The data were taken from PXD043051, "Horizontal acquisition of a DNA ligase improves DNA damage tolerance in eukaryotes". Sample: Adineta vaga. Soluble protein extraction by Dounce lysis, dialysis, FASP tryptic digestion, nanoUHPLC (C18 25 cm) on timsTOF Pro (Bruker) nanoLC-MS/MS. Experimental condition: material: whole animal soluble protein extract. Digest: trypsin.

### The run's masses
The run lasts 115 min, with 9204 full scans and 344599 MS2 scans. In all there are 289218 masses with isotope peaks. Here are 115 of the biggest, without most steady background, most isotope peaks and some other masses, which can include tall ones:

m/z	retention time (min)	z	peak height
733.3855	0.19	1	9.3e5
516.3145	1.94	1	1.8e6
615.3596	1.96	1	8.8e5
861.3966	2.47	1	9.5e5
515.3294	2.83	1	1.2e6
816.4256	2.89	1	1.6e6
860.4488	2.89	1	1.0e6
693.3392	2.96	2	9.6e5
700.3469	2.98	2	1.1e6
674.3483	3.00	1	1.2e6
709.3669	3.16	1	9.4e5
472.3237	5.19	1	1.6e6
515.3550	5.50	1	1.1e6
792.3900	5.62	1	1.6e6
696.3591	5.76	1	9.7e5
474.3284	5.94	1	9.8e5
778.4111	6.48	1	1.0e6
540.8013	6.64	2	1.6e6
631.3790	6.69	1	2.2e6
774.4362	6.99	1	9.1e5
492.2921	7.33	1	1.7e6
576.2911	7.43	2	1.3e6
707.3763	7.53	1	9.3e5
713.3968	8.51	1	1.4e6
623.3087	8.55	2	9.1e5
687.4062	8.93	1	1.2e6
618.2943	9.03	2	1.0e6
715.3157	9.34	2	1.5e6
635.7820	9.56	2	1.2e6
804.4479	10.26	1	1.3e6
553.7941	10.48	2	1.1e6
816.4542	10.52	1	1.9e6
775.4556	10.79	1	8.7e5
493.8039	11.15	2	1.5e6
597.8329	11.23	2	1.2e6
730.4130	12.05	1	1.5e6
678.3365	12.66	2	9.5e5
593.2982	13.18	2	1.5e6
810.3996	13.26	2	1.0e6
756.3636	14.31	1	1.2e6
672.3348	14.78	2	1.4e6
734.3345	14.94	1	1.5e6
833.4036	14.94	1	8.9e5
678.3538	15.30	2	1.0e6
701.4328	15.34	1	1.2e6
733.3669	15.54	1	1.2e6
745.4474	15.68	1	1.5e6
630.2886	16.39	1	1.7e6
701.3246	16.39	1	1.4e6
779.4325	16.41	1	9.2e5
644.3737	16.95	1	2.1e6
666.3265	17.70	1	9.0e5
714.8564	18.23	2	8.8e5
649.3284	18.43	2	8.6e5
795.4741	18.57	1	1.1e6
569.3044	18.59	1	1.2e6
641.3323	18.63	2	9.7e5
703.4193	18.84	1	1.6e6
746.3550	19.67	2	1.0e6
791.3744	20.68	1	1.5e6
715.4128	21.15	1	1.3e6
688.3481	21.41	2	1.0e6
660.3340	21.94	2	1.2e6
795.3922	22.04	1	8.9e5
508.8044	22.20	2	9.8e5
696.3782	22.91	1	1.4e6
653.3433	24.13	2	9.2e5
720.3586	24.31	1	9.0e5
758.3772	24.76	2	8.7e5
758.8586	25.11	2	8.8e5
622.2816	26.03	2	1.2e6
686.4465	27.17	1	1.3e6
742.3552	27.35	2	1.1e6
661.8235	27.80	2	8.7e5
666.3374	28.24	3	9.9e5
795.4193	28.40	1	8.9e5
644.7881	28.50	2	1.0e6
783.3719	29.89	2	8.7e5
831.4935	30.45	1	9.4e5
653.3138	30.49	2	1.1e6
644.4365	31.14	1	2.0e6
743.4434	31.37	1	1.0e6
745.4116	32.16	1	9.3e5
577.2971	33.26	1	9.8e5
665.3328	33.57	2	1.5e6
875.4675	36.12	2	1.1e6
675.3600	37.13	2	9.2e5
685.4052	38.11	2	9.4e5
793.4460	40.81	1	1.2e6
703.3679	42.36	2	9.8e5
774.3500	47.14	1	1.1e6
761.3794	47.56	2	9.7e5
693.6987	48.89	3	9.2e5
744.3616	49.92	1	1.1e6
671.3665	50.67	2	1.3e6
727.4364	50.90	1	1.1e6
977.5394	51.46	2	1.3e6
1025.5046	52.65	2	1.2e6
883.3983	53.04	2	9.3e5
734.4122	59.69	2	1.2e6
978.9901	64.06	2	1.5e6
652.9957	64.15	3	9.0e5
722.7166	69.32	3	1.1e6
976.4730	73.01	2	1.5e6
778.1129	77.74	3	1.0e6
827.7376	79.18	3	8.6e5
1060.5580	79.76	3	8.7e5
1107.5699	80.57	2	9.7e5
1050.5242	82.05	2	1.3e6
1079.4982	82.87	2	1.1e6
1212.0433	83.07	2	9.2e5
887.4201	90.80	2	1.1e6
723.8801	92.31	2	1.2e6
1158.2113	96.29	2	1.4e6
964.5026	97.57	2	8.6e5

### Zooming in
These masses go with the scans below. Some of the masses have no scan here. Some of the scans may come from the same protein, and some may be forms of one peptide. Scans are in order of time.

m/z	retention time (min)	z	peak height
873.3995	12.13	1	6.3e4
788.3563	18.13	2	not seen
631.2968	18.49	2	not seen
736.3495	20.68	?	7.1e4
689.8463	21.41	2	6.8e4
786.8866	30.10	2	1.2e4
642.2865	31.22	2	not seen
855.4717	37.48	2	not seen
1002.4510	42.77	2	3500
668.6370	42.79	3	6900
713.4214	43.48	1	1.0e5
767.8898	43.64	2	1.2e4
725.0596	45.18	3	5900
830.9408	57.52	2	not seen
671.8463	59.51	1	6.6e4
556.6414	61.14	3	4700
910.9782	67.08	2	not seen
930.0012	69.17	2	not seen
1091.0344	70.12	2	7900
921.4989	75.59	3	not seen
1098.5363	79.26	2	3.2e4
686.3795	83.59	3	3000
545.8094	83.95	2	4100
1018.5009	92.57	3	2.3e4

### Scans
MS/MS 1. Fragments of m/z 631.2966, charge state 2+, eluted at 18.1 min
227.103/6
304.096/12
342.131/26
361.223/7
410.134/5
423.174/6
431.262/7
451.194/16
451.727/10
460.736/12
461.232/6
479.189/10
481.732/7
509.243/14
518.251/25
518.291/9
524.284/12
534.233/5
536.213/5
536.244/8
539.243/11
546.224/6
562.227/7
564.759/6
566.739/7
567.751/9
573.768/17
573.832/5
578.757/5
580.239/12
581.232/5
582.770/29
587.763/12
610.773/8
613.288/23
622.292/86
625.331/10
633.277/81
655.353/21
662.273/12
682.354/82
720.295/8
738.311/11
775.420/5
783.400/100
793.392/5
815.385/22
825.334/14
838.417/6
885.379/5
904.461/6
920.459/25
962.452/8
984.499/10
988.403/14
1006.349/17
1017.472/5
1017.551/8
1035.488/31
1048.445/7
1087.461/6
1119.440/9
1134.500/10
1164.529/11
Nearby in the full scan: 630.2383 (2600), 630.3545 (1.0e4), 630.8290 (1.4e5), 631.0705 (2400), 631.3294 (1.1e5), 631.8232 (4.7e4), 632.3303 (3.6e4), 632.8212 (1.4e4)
Ion assignments: 361.22 -> y3, 524.28 -> y4, 625.33 -> y5, 682.35 -> y6, 783.40 -> y7, 920.46 -> y8, 460.74 -> y8++, 1035.49 -> y9, 518.25 -> y9++, 1164.53 -> y10, 582.77 -> y10++, 227.10 -> b2, 342.13 -> b3, 479.19 -> b4, 580.24 -> b5, 738.31 -> b7, 451.19 -> b8++, 988.40 -> b9, 1087.46 -> b10, 451.73 -> y8-H2O++, 1017.47 -> y9-H2O, 509.24 -> y9-H2O++, 573.77 -> y10-H2O++, 562.23 -> b5-H2O, 720.30 -> b7-H2O, 622.29 -> precursor-H2O++
Peptide call: PEDHTGTYSVR
Chance of being right: 99%

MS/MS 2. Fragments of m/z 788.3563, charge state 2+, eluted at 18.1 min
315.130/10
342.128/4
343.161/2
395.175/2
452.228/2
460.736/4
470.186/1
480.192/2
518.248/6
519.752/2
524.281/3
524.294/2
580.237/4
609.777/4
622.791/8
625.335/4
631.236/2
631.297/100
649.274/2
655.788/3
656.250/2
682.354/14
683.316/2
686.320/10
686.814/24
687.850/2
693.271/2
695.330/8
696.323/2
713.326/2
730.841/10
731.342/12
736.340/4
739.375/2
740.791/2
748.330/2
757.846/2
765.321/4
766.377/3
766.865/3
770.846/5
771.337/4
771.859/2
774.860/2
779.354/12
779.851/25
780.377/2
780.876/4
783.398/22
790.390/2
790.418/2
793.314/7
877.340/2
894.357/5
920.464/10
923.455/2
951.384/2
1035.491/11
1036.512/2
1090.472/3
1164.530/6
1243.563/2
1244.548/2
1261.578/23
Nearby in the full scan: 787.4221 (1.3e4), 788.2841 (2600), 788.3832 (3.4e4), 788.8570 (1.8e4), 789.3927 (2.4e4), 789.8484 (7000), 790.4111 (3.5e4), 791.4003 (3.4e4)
Against scan 1, the neutral mass is about 314.12 Da heavier. Shared peaks include that scan's y5, y6, y7, y8, y8++, y9, y9++ and y10. Shifted by that mass: that scan's b3 to 656.25 (b6 here), b4 to 793.31 (b7 here), b5 to 894.36 (b8 here).
Ion assignments: 524.28 -> y4, 625.34 -> y5, 682.35 -> y6, 783.40 -> y7, 920.46 -> y8, 460.74 -> y8++, 1035.49 -> y9, 518.25 -> y9++, 1164.53 -> y10, 1261.58 -> y11, 631.30 -> y11++, 695.33 -> y12++, 730.84 -> y13++, 315.13 -> b3, 656.25 -> b6, 793.31 -> b7, 894.36 -> b8, 951.38 -> b9, 766.38 -> y7-NH3, 452.23 -> y8-NH3++, 1243.56 -> y11-H2O, 1244.55 -> y11-NH3, 622.79 -> y11-NH3++, 686.32 -> y12-H2O++, 686.81 -> y12-NH3++, 877.34 -> b8-NH3, 765.32 -> a7, 779.35 -> precursor-H2O++, 779.85 -> precursor-NH3++, 342.13 -> PED internal, 470.19 -> QPED internal, 580.24 -> PEDHT internal, 731.34 -> y13++ isotope
Peptide call: DAQPEDHTGTYSVR
Chance of being right: 99%

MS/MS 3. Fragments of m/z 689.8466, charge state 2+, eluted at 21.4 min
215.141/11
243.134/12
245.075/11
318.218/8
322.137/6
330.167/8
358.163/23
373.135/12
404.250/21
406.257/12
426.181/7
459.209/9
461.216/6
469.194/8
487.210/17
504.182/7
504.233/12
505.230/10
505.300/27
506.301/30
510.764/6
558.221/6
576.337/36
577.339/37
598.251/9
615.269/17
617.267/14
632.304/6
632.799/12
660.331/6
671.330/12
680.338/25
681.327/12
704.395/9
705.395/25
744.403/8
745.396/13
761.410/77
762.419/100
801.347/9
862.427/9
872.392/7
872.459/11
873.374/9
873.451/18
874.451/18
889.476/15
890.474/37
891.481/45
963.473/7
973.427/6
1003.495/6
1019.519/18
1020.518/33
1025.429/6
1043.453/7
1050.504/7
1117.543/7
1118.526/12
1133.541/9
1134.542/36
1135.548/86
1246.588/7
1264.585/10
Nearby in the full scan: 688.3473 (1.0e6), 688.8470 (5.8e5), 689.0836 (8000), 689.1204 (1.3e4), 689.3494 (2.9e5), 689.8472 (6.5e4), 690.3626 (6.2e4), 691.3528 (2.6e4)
Ion assignments: 505.23 -> y4, 1020.52 -> y9, 510.76 -> y9++, 660.33 -> b6, 874.45 -> b8, 1003.50 -> b9, 1118.53 -> b10, 487.21 -> y4-H2O, 681.33 -> precursor-NH3++
Peptide call: DSRVTTTIEDNK
Chance of being right: 50%
Likely co-fragmented peptide: LEDEQGQATSLGK, charge 2, m/z 688.34; its peaks: 243.13 -> b2, 358.16 -> b3, 404.25 -> y4, 505.30 -> y5, 576.34 -> y6, 704.40 -> y7, 761.41 -> y8, 889.48 -> y9, 1133.54 -> y11

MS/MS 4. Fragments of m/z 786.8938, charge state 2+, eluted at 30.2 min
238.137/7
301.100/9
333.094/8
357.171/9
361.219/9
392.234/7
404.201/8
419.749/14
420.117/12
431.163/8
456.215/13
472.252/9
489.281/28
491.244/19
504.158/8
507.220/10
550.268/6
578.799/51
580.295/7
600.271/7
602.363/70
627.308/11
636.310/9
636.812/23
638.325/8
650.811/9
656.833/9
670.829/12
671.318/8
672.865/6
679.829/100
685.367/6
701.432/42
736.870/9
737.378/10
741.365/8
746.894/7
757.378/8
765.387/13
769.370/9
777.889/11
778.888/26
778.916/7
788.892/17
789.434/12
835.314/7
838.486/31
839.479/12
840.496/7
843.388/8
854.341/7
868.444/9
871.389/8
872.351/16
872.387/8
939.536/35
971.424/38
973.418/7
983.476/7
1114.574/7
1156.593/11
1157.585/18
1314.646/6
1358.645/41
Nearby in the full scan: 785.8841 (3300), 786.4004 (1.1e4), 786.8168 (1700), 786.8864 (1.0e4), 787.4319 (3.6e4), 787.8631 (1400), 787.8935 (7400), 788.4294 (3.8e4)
Ion assignments: 361.22 -> y3, 489.28 -> y4, 602.36 -> y5, 701.43 -> y6, 838.49 -> y7, 419.75 -> y7++, 939.54 -> y8, 1156.59 -> y10, 578.80 -> y10++, 636.31 -> y11++, 1358.65 -> y12, 679.83 -> y12++, 872.35 -> b8, 971.42 -> b9, 472.25 -> y4-NH3, 627.31 -> y11-H2O++, 670.83 -> y12-H2O++, 671.32 -> y12-NH3++, 456.22 -> b5-H2O, 854.34 -> b8-H2O, 777.89 -> precursor-H2O++, 420.12 -> SDGC[Carbamidomethyl] internal
Peptide call: TISDGC[Carbamidomethyl]THVLQVSR
Chance of being right: 99%

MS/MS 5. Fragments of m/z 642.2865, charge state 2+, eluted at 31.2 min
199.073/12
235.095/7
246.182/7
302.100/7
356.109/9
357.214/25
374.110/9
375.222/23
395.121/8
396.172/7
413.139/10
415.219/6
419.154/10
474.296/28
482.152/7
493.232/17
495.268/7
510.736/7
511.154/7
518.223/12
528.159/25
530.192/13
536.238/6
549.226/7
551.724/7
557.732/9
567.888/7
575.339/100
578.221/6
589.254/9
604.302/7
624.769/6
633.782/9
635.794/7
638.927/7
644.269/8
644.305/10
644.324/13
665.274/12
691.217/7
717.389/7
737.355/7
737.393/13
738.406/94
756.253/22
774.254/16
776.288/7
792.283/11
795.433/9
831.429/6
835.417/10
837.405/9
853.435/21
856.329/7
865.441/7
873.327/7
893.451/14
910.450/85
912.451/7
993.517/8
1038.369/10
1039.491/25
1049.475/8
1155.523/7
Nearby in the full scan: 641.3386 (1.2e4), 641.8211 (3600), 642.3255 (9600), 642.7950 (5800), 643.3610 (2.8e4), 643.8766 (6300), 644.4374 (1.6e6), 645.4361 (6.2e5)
Ion assignments: 246.18 -> y2, 375.22 -> y3, 474.30 -> y4, 575.34 -> y5, 738.41 -> y6, 853.44 -> y7, 910.45 -> y8, 1039.49 -> y9, 357.21 -> y3-H2O, 835.42 -> y7-H2O, 356.11 -> b3-H2O, 528.16 -> b5-H2O, 691.22 -> b6-H2O, 792.28 -> b7-H2O, 633.78 -> precursor-NH3++, 302.10 -> DEG internal, 493.23 -> YTVE internal
Peptide call: EDEGDYTVEVK
Chance of being right: 99%

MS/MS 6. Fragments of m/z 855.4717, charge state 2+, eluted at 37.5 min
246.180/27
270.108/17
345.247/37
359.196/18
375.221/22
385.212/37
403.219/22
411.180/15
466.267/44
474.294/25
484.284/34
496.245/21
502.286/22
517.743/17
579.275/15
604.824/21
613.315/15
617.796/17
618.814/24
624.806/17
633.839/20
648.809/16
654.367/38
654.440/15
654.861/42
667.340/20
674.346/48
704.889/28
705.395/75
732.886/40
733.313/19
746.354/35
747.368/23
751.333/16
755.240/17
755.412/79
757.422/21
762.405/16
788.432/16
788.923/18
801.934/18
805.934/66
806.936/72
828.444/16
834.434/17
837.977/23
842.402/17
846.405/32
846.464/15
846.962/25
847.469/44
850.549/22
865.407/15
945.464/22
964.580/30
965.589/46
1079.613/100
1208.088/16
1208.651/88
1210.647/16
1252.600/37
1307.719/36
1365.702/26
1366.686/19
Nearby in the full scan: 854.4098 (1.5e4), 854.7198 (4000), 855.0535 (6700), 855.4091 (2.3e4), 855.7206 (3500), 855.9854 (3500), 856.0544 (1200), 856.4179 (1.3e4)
Ion assignments: 246.18 -> y2, 345.25 -> y3, 850.55 -> y7, 964.58 -> y8, 1079.61 -> y9, 1208.65 -> y10, 604.82 -> y10++, 1307.72 -> y11, 654.37 -> y11++, 403.22 -> b4, 502.29 -> b5, 746.35 -> b7, 1252.60 -> b11, 1365.70 -> b12, 732.89 -> b13++, 385.21 -> b4-H2O, 484.28 -> b5-H2O, 613.32 -> b6-H2O, 842.40 -> b8-H2O, 617.80 -> b11-H2O++, 674.35 -> b12-H2O++, 375.22 -> a4, 474.29 -> a5, 846.46 -> precursor-H2O++, 846.96 -> precursor-NH3++, 847.47 -> precursor-NH3++ isotope
Peptide call: ITTSVEDNKYTIVVK
Chance of being right: 98%

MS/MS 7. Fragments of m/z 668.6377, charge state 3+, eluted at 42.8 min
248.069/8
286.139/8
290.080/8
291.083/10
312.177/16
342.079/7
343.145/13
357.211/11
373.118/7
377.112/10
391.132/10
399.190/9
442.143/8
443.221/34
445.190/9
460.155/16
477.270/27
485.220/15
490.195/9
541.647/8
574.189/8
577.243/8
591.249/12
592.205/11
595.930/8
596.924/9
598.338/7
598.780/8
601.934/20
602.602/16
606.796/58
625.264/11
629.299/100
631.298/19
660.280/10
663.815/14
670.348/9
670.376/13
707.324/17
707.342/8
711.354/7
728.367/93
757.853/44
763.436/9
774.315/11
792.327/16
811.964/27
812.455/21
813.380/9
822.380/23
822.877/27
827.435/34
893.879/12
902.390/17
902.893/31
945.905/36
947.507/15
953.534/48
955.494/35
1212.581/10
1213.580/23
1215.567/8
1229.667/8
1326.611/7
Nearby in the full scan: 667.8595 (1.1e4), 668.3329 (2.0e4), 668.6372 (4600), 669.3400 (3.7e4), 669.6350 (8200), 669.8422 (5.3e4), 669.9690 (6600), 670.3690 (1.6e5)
Ion assignments: 312.18 -> y2, 443.22 -> y3, 629.30 -> y4, 728.37 -> y5, 827.44 -> y6, 955.49 -> y7, 1212.58 -> y9, 606.80 -> y9++, 1326.61 -> y10, 663.82 -> y10++, 707.32 -> y11++, 757.85 -> y12++, 822.38 -> y13++, 902.39 -> y14++, 945.91 -> y15++, 490.20 -> b4, 591.25 -> b5, 792.33 -> b7, 813.38 -> y13-H2O++, 893.88 -> y14-NH3++, 343.15 -> b3-H2O, 774.32 -> b7-H2O, 248.07 -> SC[Carbamidomethyl] internal, 290.08 -> C[Carbamidomethyl]E internal, 377.11 -> SC[Carbamidomethyl]E internal, 485.22 -> PC[Carbamidomethyl]QV internal, 822.88 -> y13++ isotope, 902.89 -> y14++ isotope
Peptide call: LSC[Carbamidomethyl]ETSNPC[Carbamidomethyl]QVVWMHR
Chance of being right: 99%

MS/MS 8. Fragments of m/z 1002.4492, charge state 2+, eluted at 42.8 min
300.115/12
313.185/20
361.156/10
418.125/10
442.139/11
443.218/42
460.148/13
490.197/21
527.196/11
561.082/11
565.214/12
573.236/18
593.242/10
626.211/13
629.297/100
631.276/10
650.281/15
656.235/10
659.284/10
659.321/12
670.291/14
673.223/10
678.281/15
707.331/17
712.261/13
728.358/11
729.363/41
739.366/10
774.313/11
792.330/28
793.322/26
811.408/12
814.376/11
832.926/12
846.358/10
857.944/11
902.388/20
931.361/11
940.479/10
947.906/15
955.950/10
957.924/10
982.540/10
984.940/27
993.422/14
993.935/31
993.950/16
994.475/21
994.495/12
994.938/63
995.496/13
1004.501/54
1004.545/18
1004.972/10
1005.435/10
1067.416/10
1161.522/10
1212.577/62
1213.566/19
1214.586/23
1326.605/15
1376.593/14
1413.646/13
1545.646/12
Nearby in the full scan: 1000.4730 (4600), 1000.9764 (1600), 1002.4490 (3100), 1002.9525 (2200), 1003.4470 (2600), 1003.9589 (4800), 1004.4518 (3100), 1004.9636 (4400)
The same neutral mass as scan 7, in a different charge state and at about the same time. Shared peaks include scan 7's b7, y3, y4, y5, y9, y10, y11++ and y14++.
Ion assignments: 443.22 -> y3, 629.30 -> y4, 728.36 -> y5, 1212.58 -> y9, 1326.61 -> y10, 1413.65 -> y11, 707.33 -> y11++, 902.39 -> y14++, 361.16 -> b3, 490.20 -> b4, 678.28 -> b6, 792.33 -> b7, 573.24 -> b5-H2O, 774.31 -> b7-H2O, 650.28 -> a6, 993.94 -> precursor-NH3++
Peptide call: LSC[Carbamidomethyl]ETSNPC[Carbamidomethyl]QVVWMHR
Chance of being right: 99%

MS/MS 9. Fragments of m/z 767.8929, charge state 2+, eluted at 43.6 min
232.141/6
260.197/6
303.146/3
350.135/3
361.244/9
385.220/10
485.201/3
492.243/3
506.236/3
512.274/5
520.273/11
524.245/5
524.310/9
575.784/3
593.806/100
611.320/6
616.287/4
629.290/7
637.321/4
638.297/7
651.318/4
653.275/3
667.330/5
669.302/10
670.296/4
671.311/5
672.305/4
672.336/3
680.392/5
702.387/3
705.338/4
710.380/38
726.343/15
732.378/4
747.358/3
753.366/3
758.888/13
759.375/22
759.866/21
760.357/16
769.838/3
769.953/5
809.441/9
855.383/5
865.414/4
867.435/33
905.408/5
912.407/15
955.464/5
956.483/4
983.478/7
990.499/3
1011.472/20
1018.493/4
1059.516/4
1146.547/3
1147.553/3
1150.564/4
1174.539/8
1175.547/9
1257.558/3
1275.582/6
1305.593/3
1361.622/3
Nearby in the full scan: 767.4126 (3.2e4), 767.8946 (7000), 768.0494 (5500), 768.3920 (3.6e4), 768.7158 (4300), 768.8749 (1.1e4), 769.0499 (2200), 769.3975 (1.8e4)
Ion assignments: 260.20 -> y2, 361.24 -> y3, 524.31 -> y4, 680.39 -> y6, 809.44 -> y7, 1150.56 -> y10, 575.78 -> y10++, 710.38 -> y12++, 385.22 -> b3, 611.32 -> b5, 726.34 -> b6, 855.38 -> b7, 912.41 -> b8, 1011.47 -> b9, 506.24 -> b9++, 1174.54 -> b10, 1275.58 -> b11, 638.30 -> b11++, 629.29 -> b11-H2O++, 983.48 -> a9, 1146.55 -> a10, 758.89 -> precursor-H2O++, 759.38 -> precursor-NH3++, 1147.55 -> a10 isotope, 1175.55 -> b10 isotope
Peptide call: DLRPEDEGVYTLK
Chance of being right: 99%

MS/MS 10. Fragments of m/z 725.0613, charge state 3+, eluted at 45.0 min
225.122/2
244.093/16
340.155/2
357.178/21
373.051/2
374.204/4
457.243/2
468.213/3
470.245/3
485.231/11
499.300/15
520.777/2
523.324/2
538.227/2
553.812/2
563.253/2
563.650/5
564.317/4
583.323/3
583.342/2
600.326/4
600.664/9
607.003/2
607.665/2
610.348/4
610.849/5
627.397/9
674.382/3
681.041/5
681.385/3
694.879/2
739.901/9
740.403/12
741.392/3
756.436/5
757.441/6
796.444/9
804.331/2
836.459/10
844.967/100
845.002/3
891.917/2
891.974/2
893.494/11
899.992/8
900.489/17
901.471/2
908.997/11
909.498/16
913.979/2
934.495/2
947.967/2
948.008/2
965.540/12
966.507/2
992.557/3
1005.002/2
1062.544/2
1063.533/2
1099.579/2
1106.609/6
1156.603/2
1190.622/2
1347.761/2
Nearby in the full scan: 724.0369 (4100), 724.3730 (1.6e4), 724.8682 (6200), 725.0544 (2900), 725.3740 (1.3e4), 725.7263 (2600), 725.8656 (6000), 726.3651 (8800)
Ion assignments: 499.30 -> y4, 627.40 -> y5, 756.44 -> y6, 893.49 -> y7, 992.56 -> y8, 1106.61 -> y9, 553.81 -> y9++, 610.35 -> y10++, 1347.76 -> y11, 674.38 -> y11++, 739.90 -> y12++, 796.44 -> y13++, 844.97 -> y14++, 909.00 -> y15++, 965.54 -> y16++, 244.09 -> b2, 357.18 -> b3, 485.23 -> b4, 836.46 -> y14-NH3++, 899.99 -> y15-H2O++, 900.49 -> y15-NH3++, 340.16 -> b3-NH3, 468.21 -> b4-NH3, 457.24 -> a4, 470.25 -> QPIM internal, 610.85 -> y10++ isotope, 740.40 -> y12++ isotope, 909.50 -> y15++ isotope
Peptide call: DQIQPIMQLNVHEKPVQR
Chance of being right: 99%

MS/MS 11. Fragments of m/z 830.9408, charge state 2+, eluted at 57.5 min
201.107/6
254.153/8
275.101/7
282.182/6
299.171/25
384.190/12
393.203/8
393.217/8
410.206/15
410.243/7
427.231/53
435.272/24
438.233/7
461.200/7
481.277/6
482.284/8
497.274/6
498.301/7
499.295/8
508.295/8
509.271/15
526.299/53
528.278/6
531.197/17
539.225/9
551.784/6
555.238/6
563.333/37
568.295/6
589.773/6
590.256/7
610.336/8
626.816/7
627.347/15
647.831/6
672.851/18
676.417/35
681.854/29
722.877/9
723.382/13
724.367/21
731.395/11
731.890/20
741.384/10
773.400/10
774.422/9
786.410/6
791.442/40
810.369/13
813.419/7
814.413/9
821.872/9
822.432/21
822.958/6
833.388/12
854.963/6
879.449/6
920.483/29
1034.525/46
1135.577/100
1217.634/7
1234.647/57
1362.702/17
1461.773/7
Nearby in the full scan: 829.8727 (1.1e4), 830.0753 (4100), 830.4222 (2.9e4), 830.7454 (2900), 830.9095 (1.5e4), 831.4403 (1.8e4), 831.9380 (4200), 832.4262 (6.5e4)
Ion assignments: 435.27 -> y3, 563.33 -> y4, 676.42 -> y5, 791.44 -> y6, 920.48 -> y7, 1034.53 -> y8, 1135.58 -> y9, 568.30 -> y9++, 1234.65 -> y10, 1362.70 -> y11, 681.85 -> y11++, 1461.77 -> y12, 731.40 -> y12++, 299.17 -> b3, 427.23 -> b4, 526.30 -> b5, 627.35 -> b6, 741.38 -> b7, 774.42 -> y6-NH3, 672.85 -> y11-H2O++, 722.88 -> y12-NH3++, 786.41 -> y13-H2O++, 410.21 -> b4-NH3, 508.30 -> b5-H2O, 509.27 -> b5-NH3, 723.38 -> b7-H2O, 724.37 -> b7-NH3, 498.30 -> a5, 822.43 -> precursor-NH3++
Peptide call: AQVQVTNEDLQFIR
Chance of being right: 99%

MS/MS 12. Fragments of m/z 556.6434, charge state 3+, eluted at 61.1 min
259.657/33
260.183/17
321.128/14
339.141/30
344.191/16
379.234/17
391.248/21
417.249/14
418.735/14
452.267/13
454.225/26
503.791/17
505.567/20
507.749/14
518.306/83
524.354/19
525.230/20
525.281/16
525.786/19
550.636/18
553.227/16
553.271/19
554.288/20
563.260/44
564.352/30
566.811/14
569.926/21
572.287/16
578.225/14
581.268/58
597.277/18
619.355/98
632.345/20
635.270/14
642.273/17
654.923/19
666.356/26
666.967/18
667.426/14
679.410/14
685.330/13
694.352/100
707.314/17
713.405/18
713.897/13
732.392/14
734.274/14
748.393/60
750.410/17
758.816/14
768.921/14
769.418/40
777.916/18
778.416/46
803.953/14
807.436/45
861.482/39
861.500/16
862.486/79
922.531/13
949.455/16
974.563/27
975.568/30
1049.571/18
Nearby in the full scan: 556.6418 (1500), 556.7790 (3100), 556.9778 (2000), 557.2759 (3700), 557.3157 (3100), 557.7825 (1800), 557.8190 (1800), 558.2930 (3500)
Ion assignments: -
Peptide call: no peptide assigned

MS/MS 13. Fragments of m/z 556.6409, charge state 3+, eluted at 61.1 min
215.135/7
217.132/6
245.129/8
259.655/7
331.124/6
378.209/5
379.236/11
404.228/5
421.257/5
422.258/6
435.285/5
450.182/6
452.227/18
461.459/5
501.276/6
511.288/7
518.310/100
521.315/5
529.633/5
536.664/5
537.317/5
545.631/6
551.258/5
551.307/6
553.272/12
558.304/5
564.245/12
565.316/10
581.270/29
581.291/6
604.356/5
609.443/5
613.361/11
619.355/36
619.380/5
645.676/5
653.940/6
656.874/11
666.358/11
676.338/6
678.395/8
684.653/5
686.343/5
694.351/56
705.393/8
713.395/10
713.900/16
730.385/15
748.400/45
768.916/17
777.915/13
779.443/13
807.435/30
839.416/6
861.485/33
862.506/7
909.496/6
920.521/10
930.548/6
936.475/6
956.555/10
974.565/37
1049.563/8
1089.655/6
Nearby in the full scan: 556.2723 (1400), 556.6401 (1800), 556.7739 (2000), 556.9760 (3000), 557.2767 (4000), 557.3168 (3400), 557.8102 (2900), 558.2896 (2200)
Ion assignments: -
Peptide call: no reliable match

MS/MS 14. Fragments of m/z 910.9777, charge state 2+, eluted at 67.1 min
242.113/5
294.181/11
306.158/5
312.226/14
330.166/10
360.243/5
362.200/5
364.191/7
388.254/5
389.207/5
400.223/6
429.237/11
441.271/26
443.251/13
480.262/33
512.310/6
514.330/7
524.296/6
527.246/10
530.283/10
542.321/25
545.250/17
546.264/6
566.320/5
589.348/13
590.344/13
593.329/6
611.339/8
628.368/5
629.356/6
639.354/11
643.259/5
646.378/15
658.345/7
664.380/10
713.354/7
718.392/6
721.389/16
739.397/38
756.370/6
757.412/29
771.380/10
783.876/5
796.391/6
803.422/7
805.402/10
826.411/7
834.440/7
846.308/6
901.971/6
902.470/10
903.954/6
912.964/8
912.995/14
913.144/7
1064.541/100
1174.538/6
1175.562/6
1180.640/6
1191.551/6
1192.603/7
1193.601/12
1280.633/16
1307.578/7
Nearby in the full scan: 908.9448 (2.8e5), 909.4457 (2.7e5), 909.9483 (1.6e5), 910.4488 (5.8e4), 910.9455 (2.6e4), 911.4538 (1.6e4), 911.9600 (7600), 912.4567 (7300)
Ion assignments: 294.18 -> y2, 480.26 -> y3, 1064.54 -> y9, 1192.60 -> y10, 312.23 -> b3, 441.27 -> b4, 542.32 -> b5, 629.36 -> b6, 757.41 -> b7, 1175.56 -> y10-NH3, 796.39 -> y14-NH3++, 611.34 -> b6-H2O, 739.40 -> b7-H2O, 901.97 -> precursor-H2O++, 902.47 -> precursor-NH3++, 330.17 -> VET internal, 429.24 -> VVET internal
Peptide call: LVVETSQPSSE[Methyl]AVWFK
Chance of being right: 25%

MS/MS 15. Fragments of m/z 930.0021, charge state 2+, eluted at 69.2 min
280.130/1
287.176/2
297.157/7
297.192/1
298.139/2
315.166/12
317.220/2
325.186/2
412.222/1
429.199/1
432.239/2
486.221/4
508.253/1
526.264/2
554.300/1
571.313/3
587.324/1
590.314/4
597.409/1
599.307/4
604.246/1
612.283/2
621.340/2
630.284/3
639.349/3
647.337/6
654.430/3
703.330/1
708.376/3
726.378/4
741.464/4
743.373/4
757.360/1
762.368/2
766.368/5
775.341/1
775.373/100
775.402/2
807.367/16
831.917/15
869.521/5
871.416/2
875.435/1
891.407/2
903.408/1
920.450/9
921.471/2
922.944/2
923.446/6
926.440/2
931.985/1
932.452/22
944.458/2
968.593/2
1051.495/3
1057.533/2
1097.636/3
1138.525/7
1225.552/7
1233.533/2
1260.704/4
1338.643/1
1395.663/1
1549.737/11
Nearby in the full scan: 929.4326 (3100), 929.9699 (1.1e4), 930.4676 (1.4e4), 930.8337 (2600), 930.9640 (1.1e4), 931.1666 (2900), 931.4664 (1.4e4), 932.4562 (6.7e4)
Ion assignments: -
Peptide call: none found

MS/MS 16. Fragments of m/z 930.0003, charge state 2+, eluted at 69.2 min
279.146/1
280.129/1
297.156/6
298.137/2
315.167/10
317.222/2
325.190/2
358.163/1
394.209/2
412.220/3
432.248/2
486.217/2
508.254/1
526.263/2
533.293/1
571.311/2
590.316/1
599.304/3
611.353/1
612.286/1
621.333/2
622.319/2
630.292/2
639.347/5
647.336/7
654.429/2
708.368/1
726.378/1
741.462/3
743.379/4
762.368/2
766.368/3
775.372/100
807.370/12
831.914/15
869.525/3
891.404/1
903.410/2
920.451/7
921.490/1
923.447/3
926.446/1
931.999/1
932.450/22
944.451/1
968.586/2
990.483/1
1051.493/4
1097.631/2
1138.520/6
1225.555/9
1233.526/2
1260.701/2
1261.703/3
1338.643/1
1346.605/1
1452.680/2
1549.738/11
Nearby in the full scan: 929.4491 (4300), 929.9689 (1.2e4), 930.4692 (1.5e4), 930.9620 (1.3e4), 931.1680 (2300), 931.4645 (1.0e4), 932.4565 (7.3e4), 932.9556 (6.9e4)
Ion assignments: -
Peptide call: no peptide assigned

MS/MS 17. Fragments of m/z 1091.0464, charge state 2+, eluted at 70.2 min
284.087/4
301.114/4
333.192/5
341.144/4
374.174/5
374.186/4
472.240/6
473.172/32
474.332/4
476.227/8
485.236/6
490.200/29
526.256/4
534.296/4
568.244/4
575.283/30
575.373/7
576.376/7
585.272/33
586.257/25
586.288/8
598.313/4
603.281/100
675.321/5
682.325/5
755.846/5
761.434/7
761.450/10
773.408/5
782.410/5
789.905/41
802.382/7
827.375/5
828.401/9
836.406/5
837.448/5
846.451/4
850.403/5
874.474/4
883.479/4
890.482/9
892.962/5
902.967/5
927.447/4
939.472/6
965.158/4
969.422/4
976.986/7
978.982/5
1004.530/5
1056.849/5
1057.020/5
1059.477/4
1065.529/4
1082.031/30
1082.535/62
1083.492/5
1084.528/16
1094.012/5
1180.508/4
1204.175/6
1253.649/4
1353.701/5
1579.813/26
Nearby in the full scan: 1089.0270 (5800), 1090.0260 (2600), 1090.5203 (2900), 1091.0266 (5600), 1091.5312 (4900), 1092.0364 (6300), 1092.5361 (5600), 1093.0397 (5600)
Ion assignments: -
Peptide call: not identified

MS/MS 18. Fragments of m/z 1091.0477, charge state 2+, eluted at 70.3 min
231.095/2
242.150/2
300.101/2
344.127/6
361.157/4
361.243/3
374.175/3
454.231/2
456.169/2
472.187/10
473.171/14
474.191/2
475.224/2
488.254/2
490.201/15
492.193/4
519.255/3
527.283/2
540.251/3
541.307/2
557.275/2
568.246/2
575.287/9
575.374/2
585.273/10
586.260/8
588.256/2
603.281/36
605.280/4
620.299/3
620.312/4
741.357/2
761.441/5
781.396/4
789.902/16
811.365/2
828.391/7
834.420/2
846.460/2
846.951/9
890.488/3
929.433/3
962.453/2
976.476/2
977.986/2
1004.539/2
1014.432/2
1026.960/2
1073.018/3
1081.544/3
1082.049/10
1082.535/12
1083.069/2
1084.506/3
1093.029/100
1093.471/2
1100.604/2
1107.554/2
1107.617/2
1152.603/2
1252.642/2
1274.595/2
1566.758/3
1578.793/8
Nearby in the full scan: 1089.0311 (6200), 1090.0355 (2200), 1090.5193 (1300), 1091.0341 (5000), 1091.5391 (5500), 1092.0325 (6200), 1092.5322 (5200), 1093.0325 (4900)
Ion assignments: -
Peptide call: no confident match

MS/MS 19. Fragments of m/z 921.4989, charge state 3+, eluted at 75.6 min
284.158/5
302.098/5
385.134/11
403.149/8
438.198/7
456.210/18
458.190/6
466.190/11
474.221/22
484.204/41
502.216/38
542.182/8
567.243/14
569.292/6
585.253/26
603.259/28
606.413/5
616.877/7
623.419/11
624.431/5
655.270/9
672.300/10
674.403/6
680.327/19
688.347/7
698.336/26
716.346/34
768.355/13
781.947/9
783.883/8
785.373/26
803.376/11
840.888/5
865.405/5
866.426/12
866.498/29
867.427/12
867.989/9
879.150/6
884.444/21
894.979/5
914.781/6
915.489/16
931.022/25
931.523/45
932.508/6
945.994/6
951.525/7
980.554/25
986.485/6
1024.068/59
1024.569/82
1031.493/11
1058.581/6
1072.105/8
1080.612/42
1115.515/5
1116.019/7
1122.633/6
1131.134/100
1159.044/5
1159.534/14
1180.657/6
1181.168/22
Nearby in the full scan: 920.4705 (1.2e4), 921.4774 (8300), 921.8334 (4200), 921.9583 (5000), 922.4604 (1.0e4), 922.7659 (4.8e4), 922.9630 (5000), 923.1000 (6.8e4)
Ion assignments: 866.50 -> y15++, 931.02 -> y16++, 980.55 -> y17++, 1024.07 -> y18++, 1080.61 -> y19++, 1131.13 -> y20++, 1180.66 -> y21++, 302.10 -> b3, 403.15 -> b4, 502.22 -> b5, 603.26 -> b6, 716.35 -> b7, 803.38 -> b8, 1031.49 -> b10, 1072.11 -> y19-NH3++, 1122.63 -> y20-NH3++, 385.13 -> b4-H2O, 484.20 -> b5-H2O, 585.25 -> b6-H2O, 698.34 -> b7-H2O, 785.37 -> b8-H2O, 884.44 -> b9-H2O, 474.22 -> a5, 688.35 -> a7, 915.49 -> precursor-H2O+++, 931.52 -> y16++ isotope, 1024.57 -> y18++ isotope
Peptide call: EGDTVTLSVEGLQANIRPQDIH[Oxidation]LLK
Chance of being right: 25%

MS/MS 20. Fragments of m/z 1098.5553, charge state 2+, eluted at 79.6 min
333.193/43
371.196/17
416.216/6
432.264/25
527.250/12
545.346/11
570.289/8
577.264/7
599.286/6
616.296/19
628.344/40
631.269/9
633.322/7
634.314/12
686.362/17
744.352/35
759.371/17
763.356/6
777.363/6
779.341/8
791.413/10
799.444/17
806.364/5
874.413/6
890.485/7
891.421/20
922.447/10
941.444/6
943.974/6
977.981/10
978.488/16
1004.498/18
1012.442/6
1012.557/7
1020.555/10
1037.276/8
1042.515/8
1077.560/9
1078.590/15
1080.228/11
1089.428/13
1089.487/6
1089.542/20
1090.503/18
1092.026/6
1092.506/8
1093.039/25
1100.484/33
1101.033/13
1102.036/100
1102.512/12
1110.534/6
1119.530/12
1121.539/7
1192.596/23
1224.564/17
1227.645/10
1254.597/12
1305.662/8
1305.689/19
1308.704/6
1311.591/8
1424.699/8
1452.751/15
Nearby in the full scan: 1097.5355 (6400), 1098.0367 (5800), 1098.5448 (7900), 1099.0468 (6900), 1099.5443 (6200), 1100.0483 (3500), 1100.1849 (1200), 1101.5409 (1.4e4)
Ion assignments: -
Peptide call: no confident match

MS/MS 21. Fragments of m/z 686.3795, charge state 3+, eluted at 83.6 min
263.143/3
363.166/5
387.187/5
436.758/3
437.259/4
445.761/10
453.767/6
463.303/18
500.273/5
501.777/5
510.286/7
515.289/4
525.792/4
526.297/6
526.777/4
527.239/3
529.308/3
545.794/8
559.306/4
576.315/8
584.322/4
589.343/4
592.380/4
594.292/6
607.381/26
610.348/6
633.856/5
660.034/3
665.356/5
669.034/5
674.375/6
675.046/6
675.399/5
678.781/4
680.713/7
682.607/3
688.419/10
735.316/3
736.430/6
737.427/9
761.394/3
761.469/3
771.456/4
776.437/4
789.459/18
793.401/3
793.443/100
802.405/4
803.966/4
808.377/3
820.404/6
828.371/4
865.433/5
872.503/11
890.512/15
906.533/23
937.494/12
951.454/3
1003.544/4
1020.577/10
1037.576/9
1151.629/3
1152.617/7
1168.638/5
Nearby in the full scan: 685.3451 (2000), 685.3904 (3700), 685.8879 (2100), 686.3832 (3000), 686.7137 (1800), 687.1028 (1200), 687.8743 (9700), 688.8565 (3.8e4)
Ion assignments: -
Peptide call: unassigned

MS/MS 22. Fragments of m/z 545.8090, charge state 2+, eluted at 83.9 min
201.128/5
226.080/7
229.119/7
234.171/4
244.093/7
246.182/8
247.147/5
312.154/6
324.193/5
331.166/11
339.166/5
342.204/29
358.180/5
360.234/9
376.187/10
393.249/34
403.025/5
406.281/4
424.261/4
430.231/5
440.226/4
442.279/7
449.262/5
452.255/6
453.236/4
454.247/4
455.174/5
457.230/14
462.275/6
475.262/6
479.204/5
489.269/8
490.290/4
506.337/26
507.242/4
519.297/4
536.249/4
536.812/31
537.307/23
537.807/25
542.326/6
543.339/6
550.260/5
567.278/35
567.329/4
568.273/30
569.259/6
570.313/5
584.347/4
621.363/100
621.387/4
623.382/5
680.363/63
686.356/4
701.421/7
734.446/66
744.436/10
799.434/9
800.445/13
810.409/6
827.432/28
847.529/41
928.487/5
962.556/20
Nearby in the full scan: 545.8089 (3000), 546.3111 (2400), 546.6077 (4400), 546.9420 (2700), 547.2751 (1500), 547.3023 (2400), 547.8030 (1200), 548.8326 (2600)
Ion assignments: 246.18 -> y2, 393.25 -> y3, 506.34 -> y4, 621.36 -> y5, 734.45 -> y6, 847.53 -> y7, 962.56 -> y8, 244.09 -> b2, 226.08 -> b2-H2O, 339.17 -> b3-H2O, 452.26 -> b4-H2O, 453.24 -> b4-NH3, 567.28 -> b5-H2O, 680.36 -> b6-H2O, 827.43 -> b7-H2O, 536.81 -> precursor-H2O++, 229.12 -> DL internal, 247.15 -> FV internal, 342.20 -> DLL internal, 376.19 -> DLF internal, 457.23 -> DLLD internal, 489.27 -> LDLF internal
Peptide call: QDLLDLFVK
Chance of being right: 99%

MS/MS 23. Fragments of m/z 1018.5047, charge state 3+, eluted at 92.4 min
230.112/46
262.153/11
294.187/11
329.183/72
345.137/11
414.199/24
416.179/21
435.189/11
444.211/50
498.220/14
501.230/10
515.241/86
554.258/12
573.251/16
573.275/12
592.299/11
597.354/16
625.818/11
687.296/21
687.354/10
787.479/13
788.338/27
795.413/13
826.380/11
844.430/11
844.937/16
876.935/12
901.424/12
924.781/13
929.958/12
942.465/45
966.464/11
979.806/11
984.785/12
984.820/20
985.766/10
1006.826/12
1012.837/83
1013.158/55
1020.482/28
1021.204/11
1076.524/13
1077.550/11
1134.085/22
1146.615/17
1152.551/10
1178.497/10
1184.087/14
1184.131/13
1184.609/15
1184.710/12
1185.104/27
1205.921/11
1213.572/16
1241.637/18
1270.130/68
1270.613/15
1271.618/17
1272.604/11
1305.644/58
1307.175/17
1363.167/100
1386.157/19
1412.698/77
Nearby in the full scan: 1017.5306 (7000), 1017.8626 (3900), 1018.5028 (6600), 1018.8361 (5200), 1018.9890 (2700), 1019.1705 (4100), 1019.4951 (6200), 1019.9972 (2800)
Ion assignments: 787.48 -> y6, 1146.62 -> y9, 1184.09 -> y19++, 1241.64 -> y20++, 1270.13 -> y21++, 1305.64 -> y22++, 1363.17 -> y23++
Peptide call: QQADAGDTLNFEC[Carbamidomethyl]TLNKPFDEIVWLK isolated at M+1
Chance of being right: 75%

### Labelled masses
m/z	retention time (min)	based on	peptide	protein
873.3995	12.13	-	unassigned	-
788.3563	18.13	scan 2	DAQPEDHTGTYSVR	Uncharacterized protein (A0A814UUX1)
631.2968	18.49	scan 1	PEDHTGTYSVR	Uncharacterized protein (A0A814UUX1)
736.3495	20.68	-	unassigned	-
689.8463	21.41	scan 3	DSRVTTTIEDNK (uncertain)	Uncharacterized protein (A0A814UUX1), if the peptide is right
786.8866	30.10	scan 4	TISDGC[Carbamidomethyl]THVLQVSR	Uncharacterized protein (A0A814UUX1)
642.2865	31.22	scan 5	EDEGDYTVEVK	Uncharacterized protein (A0A814UUX1)
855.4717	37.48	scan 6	ITTSVEDNKYTIVVK	Uncharacterized protein (A0A814UUX1)
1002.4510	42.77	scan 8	LSC[Carbamidomethyl]ETSNPC[Carbamidomethyl]QVVWMHR	Uncharacterized protein (A0A814UUX1)
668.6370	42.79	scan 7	LSC[Carbamidomethyl]ETSNPC[Carbamidomethyl]QVVWMHR	Uncharacterized protein (A0A814UUX1)
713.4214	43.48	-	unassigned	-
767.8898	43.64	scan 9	DLRPEDEGVYTLK	Uncharacterized protein (A0A814UUX1)
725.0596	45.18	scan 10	DQIQPIMQLNVHEKPVQR	Uncharacterized protein (A0A814UUX1)
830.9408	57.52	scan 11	AQVQVTNEDLQFIR	Uncharacterized protein (A0A814UUX1)
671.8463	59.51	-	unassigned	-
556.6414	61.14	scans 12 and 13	unassigned	-
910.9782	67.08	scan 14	LVVETSQPSSE[Methyl]AVWFK (only a guess)	Uncharacterized protein (A0A814UUX1), if the peptide is right
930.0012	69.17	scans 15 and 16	unassigned	-
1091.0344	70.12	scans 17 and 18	unassigned	-
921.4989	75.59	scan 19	EGDTVTLSVEGLQANIRPQDIH[Oxidation]LLK (only a guess)	Uncharacterized protein (A0A814UUX1), if the peptide is right
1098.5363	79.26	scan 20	unassigned	-
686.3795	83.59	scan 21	unassigned	-
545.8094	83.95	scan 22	QDLLDLFVK	Uncharacterized protein (A0A814UUX1)
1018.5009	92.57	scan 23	QQADAGDTLNFEC[Carbamidomethyl]TLNKPFDEIVWLK isolated at M+1 (uncertain)	Uncharacterized protein (A0A814UUX1), if the peptide is right

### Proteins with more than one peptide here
- Scans 1, 2, 4, 5, 6, 7, 8, 9, 10, 11 and 22: 10 peptides of Uncharacterized protein (EDS130_LOCUS24124, A0A814UUX1, Adineta ricciae). These scans cover residues 1123-1138, 1650-1663, 1891-1904, 2599-2607, 3823-3840, 6055-6067, 6188-6198, 7586-7600, 8688-8698 and 8870-8883 of its 14971 residues. Scans 3, 14, 19 and 23 may belong here too.